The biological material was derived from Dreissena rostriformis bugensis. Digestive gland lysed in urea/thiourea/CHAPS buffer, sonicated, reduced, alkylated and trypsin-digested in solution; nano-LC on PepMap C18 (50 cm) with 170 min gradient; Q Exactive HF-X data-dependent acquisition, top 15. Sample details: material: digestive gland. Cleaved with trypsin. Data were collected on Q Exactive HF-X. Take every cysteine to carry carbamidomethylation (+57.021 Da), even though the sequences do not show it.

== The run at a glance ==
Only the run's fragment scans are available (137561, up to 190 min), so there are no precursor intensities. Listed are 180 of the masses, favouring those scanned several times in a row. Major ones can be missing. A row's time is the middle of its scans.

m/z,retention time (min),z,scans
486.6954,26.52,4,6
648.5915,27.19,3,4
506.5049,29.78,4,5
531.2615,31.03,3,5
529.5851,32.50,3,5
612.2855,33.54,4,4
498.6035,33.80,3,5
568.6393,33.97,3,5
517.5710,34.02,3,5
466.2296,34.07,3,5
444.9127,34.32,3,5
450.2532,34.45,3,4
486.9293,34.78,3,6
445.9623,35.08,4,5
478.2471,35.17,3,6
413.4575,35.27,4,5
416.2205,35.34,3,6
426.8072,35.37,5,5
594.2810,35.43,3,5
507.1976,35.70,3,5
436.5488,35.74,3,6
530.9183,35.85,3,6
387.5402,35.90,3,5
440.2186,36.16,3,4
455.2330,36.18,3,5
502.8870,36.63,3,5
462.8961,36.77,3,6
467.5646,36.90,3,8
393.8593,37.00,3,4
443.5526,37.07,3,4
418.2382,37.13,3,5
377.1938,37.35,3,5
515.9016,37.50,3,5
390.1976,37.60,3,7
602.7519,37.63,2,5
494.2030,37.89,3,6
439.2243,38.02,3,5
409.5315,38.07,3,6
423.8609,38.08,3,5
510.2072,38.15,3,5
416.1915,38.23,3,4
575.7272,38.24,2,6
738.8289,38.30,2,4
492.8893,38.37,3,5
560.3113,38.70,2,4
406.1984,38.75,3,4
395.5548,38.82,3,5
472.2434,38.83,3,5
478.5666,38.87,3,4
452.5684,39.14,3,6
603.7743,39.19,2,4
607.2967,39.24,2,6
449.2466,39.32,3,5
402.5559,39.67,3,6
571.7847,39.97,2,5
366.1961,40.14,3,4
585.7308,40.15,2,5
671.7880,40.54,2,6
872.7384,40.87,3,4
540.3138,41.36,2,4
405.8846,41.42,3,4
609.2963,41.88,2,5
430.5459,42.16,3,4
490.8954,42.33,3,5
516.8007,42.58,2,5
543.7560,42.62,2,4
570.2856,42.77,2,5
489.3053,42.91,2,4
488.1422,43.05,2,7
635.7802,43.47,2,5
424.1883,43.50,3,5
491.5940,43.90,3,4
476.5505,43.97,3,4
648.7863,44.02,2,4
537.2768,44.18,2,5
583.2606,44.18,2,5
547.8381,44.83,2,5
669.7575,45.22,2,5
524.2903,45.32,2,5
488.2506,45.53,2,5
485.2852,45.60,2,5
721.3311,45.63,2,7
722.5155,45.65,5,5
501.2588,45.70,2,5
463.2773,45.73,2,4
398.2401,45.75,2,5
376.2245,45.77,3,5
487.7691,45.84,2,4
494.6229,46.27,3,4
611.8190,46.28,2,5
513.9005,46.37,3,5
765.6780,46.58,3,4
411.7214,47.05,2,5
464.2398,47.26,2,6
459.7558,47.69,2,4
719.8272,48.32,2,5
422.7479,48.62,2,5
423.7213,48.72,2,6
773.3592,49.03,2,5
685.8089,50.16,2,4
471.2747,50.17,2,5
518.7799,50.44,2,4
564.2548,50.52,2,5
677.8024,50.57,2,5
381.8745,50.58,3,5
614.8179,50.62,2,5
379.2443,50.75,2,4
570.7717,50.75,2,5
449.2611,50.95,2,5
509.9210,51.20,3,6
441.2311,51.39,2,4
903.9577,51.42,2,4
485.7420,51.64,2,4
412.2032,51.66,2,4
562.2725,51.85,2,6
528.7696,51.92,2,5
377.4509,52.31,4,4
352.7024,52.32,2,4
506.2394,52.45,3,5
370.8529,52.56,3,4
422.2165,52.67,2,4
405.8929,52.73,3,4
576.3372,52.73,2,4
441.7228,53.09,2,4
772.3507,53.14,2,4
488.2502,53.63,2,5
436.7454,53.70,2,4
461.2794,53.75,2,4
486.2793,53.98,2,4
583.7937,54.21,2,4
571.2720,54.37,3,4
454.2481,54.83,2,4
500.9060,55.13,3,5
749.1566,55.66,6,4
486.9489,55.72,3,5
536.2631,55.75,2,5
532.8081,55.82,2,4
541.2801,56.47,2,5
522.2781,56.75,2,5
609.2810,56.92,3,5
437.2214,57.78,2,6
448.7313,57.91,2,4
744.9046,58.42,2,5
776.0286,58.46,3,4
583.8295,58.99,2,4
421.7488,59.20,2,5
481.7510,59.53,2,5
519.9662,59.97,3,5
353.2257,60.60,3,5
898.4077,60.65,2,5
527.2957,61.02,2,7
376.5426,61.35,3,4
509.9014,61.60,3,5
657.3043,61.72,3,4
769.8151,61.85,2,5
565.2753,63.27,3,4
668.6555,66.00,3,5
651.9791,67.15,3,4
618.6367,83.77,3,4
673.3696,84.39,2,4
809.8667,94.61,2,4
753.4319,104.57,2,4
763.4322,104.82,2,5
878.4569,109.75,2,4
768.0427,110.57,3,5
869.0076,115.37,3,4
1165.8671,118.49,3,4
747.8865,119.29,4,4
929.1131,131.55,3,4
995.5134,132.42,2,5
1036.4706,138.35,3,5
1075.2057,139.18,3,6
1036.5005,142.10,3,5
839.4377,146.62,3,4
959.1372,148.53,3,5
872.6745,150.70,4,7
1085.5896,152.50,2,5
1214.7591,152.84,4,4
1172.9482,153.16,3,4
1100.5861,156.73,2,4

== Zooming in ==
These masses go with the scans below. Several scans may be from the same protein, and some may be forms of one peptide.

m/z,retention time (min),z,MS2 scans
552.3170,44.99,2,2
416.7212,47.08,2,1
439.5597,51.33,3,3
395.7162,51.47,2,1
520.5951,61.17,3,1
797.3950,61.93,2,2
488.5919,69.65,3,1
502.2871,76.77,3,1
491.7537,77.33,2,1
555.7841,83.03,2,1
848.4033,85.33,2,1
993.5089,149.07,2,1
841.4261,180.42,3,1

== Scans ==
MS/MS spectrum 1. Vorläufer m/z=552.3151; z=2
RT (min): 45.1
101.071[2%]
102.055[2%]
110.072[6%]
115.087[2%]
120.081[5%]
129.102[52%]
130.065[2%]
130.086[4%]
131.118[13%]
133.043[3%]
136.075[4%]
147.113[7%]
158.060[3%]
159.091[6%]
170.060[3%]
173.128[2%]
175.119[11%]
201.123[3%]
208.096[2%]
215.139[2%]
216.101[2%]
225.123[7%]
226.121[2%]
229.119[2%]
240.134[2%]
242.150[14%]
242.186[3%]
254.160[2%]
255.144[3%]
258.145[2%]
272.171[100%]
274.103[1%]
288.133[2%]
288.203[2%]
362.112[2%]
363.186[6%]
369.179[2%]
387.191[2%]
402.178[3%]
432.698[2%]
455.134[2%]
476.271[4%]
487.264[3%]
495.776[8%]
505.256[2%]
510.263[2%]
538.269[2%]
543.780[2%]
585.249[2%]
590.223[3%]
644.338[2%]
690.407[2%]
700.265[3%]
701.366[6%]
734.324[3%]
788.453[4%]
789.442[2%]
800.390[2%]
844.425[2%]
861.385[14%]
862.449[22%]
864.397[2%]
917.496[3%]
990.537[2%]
Candidate peptides:
  LKGDTILSEK 90%
Protein: Aromatic-L-amino-acid decarboxylase (DPMN_011346, A0A9D4N1K3, Dreissena polymorpha)
Peak labels:
102.055	imm(E)
129.102	y1-H2O
130.086	y1-NH3
147.113	y1
242.186	b2
258.145	b5^2+
363.186	y3
476.271	y4
487.264	y9-NH3^2+
495.776	y9^2+
690.407	y6
862.449	y8
990.537	y9

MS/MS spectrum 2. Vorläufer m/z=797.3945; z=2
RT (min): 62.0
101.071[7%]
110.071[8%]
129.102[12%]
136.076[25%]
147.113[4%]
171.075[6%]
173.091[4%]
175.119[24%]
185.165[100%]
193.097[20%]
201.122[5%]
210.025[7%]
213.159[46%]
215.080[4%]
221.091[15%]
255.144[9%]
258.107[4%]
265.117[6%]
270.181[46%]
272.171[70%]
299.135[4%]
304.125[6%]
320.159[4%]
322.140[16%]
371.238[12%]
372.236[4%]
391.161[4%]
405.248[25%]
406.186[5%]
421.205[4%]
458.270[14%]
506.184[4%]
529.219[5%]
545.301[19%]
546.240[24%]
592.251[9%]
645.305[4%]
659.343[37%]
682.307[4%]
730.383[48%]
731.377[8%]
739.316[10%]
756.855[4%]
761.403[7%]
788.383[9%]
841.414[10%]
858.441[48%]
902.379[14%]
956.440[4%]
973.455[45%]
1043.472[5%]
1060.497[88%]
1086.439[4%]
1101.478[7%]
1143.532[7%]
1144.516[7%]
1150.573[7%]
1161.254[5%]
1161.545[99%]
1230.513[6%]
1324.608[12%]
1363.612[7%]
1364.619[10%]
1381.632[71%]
Candidate peptides:
  LVGYTSDQANSSVPR 99%
Protein: Aromatic-L-amino-acid decarboxylase (DPMN_011346, A0A9D4N1K3, Dreissena polymorpha)
Peak labels:
101.071	imm(Q)
136.076	imm(Y)
175.119	y1
185.165	a2
193.097	int(GY-CO)
213.159	b2
221.091	int(GY)
255.144	y2-NH3
265.117	int(YT)
270.181	b3
272.171	y2
320.159	int(VGY)
322.140	int(GYT)
371.238	y3
421.205	y8-NH3^2+
458.270	y4
545.301	y5
659.343	y6
682.307	y13-H2O^2+
730.383	y7
788.383	parent-H2O^2+
841.414	y8-NH3
858.441	y8
956.440	y9-NH3
973.455	y9
1043.472	y10-NH3
1060.497	y10
1143.532	y11-H2O
1144.516	y11-NH3
1161.545	y11
1324.608	y12
1363.612	y13-H2O
1364.619	y13-NH3
1381.632	y13

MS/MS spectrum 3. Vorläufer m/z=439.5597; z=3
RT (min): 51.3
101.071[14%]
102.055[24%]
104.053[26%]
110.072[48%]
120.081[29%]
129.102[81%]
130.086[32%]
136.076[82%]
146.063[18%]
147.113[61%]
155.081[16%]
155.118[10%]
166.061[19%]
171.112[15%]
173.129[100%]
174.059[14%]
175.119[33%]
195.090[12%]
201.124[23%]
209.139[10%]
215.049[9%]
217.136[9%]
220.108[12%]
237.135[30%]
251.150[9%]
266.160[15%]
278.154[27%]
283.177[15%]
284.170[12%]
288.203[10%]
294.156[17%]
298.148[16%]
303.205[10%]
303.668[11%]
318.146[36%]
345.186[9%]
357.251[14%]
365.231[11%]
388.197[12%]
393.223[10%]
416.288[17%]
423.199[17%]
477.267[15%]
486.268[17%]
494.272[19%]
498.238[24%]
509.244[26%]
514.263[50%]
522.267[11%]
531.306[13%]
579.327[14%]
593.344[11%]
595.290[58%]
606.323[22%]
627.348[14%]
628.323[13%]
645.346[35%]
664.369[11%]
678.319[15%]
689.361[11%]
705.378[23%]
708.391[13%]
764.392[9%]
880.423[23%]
Candidate peptides:
  TVVHGVQ(deam)PGYMK 99%
Protein: Aromatic-L-amino-acid decarboxylase (DPMN_011346, A0A9D4N1K3, Dreissena polymorpha)
Peak labels:
104.053	imm(M)
110.072	imm(H)
129.102	y1-H2O
130.086	y1-NH3
136.076	imm(Y)
147.113	y1
155.081	int(PG)
173.129	a2
201.124	b2
209.139	int(VH-CO)
237.135	int(VH)
278.154	y2
294.156	int(VHG)
298.148	y5^2+
318.146	int(PGY)
393.223	int(VVHG)
423.199	int(HGVQ(deam))
494.272	b5
498.238	y4
509.244	y9^2+
593.344	b6
595.290	y5
880.423	y8

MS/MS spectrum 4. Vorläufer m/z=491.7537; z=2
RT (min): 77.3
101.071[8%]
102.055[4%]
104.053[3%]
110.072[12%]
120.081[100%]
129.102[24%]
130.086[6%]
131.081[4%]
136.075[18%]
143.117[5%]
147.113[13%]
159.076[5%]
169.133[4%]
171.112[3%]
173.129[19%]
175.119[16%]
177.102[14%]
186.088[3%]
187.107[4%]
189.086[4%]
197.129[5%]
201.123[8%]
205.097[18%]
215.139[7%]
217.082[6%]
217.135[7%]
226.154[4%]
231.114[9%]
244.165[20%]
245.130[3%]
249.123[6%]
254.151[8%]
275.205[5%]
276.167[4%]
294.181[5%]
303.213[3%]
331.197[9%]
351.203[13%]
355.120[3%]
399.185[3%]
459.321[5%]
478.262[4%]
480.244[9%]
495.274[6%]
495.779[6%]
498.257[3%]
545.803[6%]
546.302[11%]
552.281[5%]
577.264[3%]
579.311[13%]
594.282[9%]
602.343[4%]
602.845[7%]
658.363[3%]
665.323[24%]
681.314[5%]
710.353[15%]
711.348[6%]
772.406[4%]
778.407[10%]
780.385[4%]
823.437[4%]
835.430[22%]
Candidate peptides:
  FGLANEGFK 99%
Protein: FAD-dependent oxidoreductase 2 FAD-binding domain-containing protein (DPMN_021443, A0A9D4S9Y9, Dreissena polymorpha)
Peak labels:
102.055	imm(E)
120.081	imm(F)
129.102	y1-H2O
130.086	y1-NH3
143.117	int(GL-CO)
147.113	y1
171.112	int(GL)
177.102	a2
186.088	int(AN)
205.097	b2
294.181	y2
351.203	y3
480.244	y4
577.264	y5-NH3
594.282	y5
665.323	y6
778.407	y7
835.430	y8

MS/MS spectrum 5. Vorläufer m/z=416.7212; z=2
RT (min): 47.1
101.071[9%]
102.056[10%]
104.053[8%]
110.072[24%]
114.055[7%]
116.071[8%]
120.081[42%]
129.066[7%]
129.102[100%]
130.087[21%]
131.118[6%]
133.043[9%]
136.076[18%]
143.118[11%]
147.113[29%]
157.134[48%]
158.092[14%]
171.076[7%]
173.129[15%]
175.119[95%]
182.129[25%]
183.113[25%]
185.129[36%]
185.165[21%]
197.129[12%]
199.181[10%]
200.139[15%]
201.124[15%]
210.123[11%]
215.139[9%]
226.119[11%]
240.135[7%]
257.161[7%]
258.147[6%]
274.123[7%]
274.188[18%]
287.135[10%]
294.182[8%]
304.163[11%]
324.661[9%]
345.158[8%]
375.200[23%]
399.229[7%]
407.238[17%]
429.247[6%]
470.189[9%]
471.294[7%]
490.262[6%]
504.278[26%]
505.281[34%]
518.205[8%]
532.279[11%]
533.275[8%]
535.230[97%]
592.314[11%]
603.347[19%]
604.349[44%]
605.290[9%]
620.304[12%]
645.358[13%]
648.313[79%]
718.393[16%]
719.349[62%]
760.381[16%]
Candidate peptides:
  LAICAER 98%
Protein: Aromatic-L-amino-acid decarboxylase (DPMN_011346, A0A9D4N1K3, Dreissena polymorpha)
Peak labels:
102.056	imm(E)
133.043	imm(C(cam))
157.134	a2
158.092	y1-NH3
175.119	y1
185.129	b2
287.135	y2-NH3
304.163	y2
324.661	y5^2+
345.158	int(AIC)
375.200	y3
518.205	y4-NH3
535.230	y4
648.313	y5
719.349	y6

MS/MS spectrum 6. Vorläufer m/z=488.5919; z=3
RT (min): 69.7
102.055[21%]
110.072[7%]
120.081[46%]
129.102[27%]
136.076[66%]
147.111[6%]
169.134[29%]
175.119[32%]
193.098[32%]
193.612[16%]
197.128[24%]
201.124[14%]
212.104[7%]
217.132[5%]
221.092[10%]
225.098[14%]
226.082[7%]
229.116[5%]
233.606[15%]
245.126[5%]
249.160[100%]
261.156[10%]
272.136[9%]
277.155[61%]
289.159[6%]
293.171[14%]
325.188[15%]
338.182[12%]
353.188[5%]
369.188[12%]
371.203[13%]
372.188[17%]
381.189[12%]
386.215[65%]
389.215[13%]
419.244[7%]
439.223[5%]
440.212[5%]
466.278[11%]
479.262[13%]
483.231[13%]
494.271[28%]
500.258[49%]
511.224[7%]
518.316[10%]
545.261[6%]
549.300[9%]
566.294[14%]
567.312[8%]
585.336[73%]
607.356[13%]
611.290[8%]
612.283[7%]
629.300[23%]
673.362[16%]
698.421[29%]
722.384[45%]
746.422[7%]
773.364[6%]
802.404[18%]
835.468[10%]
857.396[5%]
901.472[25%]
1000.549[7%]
Candidate peptides:
  GVSHLIDIENPNR 99%
Protein: Casein kinase substrate phosphoprotein PP28 domain-containing protein (DPMN_035496, A0A9D4RKM8, Dreissena polymorpha)
Peak labels:
102.055	imm(E)
110.072	imm(H)
129.102	a2
175.119	y1
193.612	y3^2+
272.136	y2-NH3
289.159	y2
338.182	int(SHL)
369.188	y3-NH3
381.189	b4
386.215	y3
466.278	a5
479.262	int(HLID)
483.231	y4-NH3
494.271	b5
500.258	y4
607.356	b6
611.290	y5-H2O
629.300	y5
722.384	b7
835.468	b8
Further peaks fit a co-eluting peptide: GYFPVVEGEPSRK, 3+, precursor 488.92. Ions: y1 147.111, b2 221.092, y6 673.362, y7 802.404, y8 901.472, y9 1000.549

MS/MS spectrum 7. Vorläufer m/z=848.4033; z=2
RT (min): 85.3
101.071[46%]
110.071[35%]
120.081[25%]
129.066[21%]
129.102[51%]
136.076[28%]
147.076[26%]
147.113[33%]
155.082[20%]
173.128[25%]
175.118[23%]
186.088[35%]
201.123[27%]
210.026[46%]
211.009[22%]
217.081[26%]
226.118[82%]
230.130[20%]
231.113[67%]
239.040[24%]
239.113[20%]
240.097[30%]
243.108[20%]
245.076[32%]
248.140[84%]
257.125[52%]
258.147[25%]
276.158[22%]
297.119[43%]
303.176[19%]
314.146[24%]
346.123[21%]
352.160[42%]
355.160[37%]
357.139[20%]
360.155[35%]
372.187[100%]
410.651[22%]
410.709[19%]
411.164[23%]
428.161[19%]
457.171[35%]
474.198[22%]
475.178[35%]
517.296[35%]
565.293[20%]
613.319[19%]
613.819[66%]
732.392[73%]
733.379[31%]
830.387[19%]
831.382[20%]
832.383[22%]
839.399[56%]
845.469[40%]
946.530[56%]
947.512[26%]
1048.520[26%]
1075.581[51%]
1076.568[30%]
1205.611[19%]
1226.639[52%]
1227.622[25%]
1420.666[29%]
Candidate peptides:
  QFTDEETLSQQLEK 99%
Protein: Casein kinase substrate phosphoprotein PP28 domain-containing protein (DPMN_035496, A0A9D4RKM8, Dreissena polymorpha)
Peak labels:
101.071	a1
120.081	imm(F)
129.102	y1-H2O
147.113	y1
248.140	a2
258.147	y2-H2O
276.158	y2
346.123	int(TDE)
360.155	b3-NH3
474.198	b4-H2O
475.178	b4-NH3
517.296	y4
732.392	y6
839.399	parent-H2O^2+
845.469	y7
946.530	y8
1075.581	y9
1420.666	b12

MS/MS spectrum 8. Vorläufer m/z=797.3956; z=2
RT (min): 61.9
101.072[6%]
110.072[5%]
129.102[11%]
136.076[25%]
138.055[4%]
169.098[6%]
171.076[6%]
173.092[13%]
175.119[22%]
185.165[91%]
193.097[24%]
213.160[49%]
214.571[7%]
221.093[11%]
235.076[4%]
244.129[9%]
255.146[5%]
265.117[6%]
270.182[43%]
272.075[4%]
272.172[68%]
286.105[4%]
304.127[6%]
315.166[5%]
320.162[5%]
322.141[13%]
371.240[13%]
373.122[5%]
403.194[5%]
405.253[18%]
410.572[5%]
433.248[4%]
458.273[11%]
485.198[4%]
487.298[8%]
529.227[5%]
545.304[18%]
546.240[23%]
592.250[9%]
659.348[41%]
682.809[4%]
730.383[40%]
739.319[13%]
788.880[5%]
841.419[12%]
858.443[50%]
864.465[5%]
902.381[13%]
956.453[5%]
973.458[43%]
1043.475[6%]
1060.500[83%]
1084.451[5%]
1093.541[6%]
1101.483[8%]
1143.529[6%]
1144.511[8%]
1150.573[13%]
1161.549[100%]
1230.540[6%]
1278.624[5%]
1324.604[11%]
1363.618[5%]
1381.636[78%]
Same precursor as scan 2 and at about the same time. Shared peaks include scan 2's y5, y6, y7, y8, y10, y11, y12 and y13.
Candidate peptides:
  LVGYTSDQANSSVPR 99%
Protein: Aromatic-L-amino-acid decarboxylase (DPMN_011346, A0A9D4N1K3, Dreissena polymorpha)
Peak labels:
101.072	imm(Q)
136.076	imm(Y)
175.119	y1
185.165	a2
193.097	int(GY-CO)
213.160	b2
221.093	int(GY)
255.146	y2-NH3
265.117	int(YT)
270.182	b3
272.172	y2
304.127	int(GYT-H2O)
320.162	int(VGY)
322.141	int(GYT)
371.240	y3
433.248	b4
458.273	y4
545.304	y5
659.348	y6
682.809	y13-NH3^2+
730.383	y7
788.880	parent-NH3^2+
841.419	y8-NH3
858.443	y8
1043.475	y10-NH3
1060.500	y10
1143.529	y11-H2O
1161.549	y11
1324.604	y12
1363.618	y13-H2O
1381.636	y13

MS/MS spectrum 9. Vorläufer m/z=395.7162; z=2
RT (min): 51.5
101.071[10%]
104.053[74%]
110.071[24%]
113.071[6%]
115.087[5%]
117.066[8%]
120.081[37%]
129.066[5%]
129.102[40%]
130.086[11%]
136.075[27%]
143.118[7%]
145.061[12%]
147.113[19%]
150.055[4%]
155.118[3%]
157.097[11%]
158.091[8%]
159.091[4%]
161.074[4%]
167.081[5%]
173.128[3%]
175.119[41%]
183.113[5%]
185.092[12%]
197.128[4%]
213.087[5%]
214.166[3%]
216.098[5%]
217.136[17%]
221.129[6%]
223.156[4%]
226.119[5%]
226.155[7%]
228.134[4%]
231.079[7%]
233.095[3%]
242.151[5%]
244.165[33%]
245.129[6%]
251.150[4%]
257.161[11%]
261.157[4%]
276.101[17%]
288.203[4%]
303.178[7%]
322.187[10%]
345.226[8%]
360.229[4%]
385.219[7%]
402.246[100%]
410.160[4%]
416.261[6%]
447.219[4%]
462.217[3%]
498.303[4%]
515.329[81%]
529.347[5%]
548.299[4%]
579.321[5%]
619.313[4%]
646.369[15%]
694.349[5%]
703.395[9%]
Candidate peptides:
  SGMLGAVR 99%
Protein: Aromatic-L-amino-acid decarboxylase (DPMN_011346, A0A9D4N1K3, Dreissena polymorpha)
Peak labels:
101.071	int(GA-CO)
104.053	imm(M)
117.066	a2
129.066	int(GA)
145.061	b2
158.091	y1-NH3
175.119	y1
228.134	int(GAV)
242.151	int(LGA)
257.161	y2-NH3
276.101	b3
345.226	y3
385.219	y4-NH3
402.246	y4
498.303	y5-NH3
515.329	y5
646.369	y6
703.395	y7

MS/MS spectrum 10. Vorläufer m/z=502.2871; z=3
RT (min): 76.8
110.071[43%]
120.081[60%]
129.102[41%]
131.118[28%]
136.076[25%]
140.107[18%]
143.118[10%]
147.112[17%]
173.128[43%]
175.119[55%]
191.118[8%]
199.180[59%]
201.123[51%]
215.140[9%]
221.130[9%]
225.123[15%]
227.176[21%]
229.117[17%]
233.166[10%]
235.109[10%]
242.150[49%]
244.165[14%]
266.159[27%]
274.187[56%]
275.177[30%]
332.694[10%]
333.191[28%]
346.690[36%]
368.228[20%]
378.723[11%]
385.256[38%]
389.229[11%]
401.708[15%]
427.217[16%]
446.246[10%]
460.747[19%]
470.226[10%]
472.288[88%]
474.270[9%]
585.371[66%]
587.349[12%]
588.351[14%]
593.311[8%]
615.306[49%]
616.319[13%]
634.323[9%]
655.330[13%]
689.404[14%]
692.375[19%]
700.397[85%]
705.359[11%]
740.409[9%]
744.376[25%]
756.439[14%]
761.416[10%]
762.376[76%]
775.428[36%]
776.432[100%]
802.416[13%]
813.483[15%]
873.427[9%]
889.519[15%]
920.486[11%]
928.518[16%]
Candidate peptides:
  HKPTIDIDISPLR 99%
Protein: Aromatic-L-amino-acid decarboxylase (DPMN_011346, A0A9D4N1K3, Dreissena polymorpha)
Peak labels:
110.071	imm(H)
175.119	y1
266.159	b2
346.690	b6^2+
368.228	y3-NH3
385.256	y3
427.217	int(PTID)
446.246	b4-H2O
460.747	b8^2+
472.288	y4
585.371	y5
655.330	int(PTIDID)
692.375	b6
700.397	y6
813.483	y7
920.486	b8
928.518	y8

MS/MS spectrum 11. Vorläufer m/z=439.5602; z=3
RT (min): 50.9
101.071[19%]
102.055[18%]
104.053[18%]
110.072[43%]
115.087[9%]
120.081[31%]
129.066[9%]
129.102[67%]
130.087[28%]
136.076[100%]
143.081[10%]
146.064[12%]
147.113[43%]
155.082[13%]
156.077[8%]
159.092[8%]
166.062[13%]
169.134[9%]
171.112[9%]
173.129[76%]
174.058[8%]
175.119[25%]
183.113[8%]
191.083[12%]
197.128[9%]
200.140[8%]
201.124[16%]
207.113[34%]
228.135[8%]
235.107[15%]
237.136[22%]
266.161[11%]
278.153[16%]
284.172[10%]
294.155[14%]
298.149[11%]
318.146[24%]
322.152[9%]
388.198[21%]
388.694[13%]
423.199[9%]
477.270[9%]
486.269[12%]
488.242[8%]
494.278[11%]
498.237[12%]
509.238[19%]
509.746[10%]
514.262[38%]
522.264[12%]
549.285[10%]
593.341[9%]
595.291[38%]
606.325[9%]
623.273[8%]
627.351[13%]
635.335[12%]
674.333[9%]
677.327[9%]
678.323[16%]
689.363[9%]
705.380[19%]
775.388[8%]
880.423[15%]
The same precursor as scan 3 and at about the same time. Shared peaks include scan 3's b2, b6, y1, y2, y4, y5, y5^2+ and y8.
Candidate peptides:
  TVVHGVQ(deam)PGYMK 99%
Protein: Aromatic-L-amino-acid decarboxylase (DPMN_011346, A0A9D4N1K3, Dreissena polymorpha)
Peak labels:
104.053	imm(M)
110.072	imm(H)
129.102	y1-H2O
130.087	y1-NH3
136.076	imm(Y)
147.113	y1
173.129	a2
183.113	b2-H2O
201.124	b2
278.153	y2
294.155	int(VHG)
298.149	y5^2+
318.146	int(PGY)
423.199	int(HGVQ(deam))
498.237	y4
593.341	b6
595.291	y5
880.423	y8

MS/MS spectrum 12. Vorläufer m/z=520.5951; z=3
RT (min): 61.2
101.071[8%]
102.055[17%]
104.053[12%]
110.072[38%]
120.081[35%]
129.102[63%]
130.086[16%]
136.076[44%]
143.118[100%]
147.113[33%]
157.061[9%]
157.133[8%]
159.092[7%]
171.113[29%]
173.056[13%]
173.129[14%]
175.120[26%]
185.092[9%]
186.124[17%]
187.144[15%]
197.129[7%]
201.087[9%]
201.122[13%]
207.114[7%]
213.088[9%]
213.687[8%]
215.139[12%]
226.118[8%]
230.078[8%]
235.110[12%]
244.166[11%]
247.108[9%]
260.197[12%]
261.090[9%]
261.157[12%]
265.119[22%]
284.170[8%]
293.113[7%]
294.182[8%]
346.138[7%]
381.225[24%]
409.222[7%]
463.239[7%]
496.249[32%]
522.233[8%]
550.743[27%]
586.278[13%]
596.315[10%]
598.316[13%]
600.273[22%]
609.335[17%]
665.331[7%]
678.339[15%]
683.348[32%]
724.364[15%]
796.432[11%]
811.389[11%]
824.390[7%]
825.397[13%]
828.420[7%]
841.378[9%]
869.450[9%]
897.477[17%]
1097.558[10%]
Candidate peptides:
  GIEYAETLSTNPHK 99%
Protein: Aromatic-L-amino-acid decarboxylase (DPMN_011346, A0A9D4N1K3, Dreissena polymorpha)
Peak labels:
102.055	imm(E)
110.072	imm(H)
129.102	y1-H2O
130.086	y1-NH3
136.076	imm(Y)
143.118	a2
147.113	y1
171.113	b2
284.170	y2
381.225	y3
596.315	y5
665.331	y6-H2O
683.348	y6
796.432	y7
897.477	y8
1097.558	y10

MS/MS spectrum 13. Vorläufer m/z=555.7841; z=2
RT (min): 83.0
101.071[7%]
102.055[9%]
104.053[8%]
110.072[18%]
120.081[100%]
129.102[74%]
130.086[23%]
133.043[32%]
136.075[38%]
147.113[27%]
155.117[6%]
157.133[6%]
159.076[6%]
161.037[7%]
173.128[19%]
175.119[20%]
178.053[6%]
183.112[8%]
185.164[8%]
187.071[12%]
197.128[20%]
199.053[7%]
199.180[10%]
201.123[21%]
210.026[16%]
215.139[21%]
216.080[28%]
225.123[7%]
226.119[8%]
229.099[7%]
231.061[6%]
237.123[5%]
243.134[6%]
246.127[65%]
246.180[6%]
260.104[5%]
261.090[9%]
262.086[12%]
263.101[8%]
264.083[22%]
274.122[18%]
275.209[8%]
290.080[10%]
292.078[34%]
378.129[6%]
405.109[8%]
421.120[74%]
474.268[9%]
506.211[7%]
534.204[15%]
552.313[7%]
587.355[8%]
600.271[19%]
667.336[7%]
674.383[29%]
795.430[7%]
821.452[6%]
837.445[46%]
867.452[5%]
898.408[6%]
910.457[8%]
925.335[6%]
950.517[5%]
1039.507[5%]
Candidate peptides:
  CLYSLVAER 99%
Protein: UBX domain-containing protein 4 (DPMN_076260, A0A9D3YIS2, Dreissena polymorpha)
Peak labels:
102.055	imm(E)
133.043	a1
136.075	imm(Y)
175.119	y1
246.127	a2
274.122	b2
474.268	y4
506.211	b4-H2O
587.355	y5
674.383	y6
837.445	y7
Further peaks fit a co-eluting peptide: CMELFDDICEDKDNYKK, 4+, precursor 556.49. Ions: y1 147.113, y2 275.209, b2 292.078, b3 421.120, b4 534.204, y4 552.313, y5 667.336, y7 910.457, y8 1039.507

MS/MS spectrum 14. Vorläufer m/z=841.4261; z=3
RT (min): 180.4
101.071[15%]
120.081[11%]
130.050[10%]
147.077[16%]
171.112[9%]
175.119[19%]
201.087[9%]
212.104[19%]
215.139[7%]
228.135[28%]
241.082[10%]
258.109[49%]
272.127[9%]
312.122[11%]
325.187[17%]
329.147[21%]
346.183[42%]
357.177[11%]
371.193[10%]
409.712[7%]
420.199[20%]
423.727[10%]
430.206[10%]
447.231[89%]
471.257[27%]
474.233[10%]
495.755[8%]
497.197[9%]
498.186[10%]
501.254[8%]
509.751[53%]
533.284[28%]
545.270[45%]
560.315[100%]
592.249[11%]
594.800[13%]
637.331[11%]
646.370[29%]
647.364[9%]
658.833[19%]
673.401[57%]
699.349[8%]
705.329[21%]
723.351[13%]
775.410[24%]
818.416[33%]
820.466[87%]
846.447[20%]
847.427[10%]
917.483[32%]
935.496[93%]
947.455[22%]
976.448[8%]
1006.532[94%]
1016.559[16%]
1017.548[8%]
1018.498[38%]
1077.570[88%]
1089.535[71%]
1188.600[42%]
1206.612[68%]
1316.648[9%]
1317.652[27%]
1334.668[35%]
Candidate peptides: no peptide assigned

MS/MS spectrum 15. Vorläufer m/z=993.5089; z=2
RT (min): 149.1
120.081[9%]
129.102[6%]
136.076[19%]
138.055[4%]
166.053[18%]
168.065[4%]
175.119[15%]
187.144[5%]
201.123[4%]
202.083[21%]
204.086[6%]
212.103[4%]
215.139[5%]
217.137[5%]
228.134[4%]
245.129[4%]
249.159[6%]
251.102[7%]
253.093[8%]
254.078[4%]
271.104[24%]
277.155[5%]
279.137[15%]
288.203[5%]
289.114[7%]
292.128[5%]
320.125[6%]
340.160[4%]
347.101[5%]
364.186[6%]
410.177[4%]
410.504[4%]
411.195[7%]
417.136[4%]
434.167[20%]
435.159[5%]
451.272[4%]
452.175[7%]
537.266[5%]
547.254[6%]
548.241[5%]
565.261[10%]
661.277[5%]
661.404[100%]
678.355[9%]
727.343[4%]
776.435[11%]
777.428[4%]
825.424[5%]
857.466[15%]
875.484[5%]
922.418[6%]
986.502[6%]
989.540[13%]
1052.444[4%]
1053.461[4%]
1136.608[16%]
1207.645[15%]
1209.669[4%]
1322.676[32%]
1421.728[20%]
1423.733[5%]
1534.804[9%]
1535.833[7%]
Candidate peptides:
  NSSYLVDAFNVDPIYLR 90%
Protein: Aromatic-L-amino-acid decarboxylase (DPMN_011346, A0A9D4N1K3, Dreissena polymorpha)
Peak labels:
120.081	imm(F)
136.076	imm(Y)
175.119	y1
202.083	b2
249.159	int(YL-CO)
251.102	int(SY)
271.104	b3-H2O
277.155	int(YL)
288.203	y2
289.114	b3
364.186	int(SYL)
434.167	b4-H2O
451.272	y3
452.175	b4
537.266	a5
547.254	b5-H2O
548.241	b5-NH3
565.261	b5
661.404	y5
776.435	y6
989.540	y8
1136.608	y9
1207.645	y10
1322.676	y11
1421.728	y12

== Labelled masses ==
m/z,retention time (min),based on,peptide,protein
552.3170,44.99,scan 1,LKGDTILSEK,Aromatic-L-amino-acid decarboxylase (A0A9D4N1K3)
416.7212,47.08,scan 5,LAICAER,Aromatic-L-amino-acid decarboxylase (A0A9D4N1K3)
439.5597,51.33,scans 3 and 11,TVVHGVQ(deam)PGYMK,Aromatic-L-amino-acid decarboxylase (A0A9D4N1K3)
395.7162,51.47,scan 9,SGMLGAVR,Aromatic-L-amino-acid decarboxylase (A0A9D4N1K3)
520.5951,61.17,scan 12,GIEYAETLSTNPHK,Aromatic-L-amino-acid decarboxylase (A0A9D4N1K3)
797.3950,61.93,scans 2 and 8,LVGYTSDQANSSVPR,Aromatic-L-amino-acid decarboxylase (A0A9D4N1K3)
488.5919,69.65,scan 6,GVSHLIDIENPNR,Casein kinase substrate phosphoprotein PP28 domain-containing protein (A0A9D4RKM8)
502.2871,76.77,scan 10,HKPTIDIDISPLR,Aromatic-L-amino-acid decarboxylase (A0A9D4N1K3)
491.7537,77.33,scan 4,FGLANEGFK,FAD-dependent oxidoreductase 2 FAD-binding domain-containing protein (A0A9D4S9Y9)
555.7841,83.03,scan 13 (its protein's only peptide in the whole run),CLYSLVAER,UBX domain-containing protein 4 (A0A9D3YIS2) (rests on one peptide)
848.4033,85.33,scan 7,QFTDEETLSQQLEK,Casein kinase substrate phosphoprotein PP28 domain-containing protein (A0A9D4RKM8)
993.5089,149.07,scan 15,NSSYLVDAFNVDPIYLR,Aromatic-L-amino-acid decarboxylase (A0A9D4N1K3)
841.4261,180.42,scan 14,unlabelled,-

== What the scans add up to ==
- Scans 1, 2, 3, 5, 8, 9, 10, 11, 12 and 15: 8 peptides of Aromatic-L-amino-acid decarboxylase (DPMN_011346, A0A9D4N1K3, Dreissena polymorpha). These scans cover residues 28-39, 183-205, 290-303, 318-334, 411-420, 446-452 and 483-495 of its 521 residues.
- Scans 6 and 7: 2 peptides of Casein kinase substrate phosphoprotein PP28 domain-containing protein (DPMN_035496, A0A9D4RKM8, Dreissena polymorpha). These scans cover residues 19-32 and 88-100 of its 187 residues.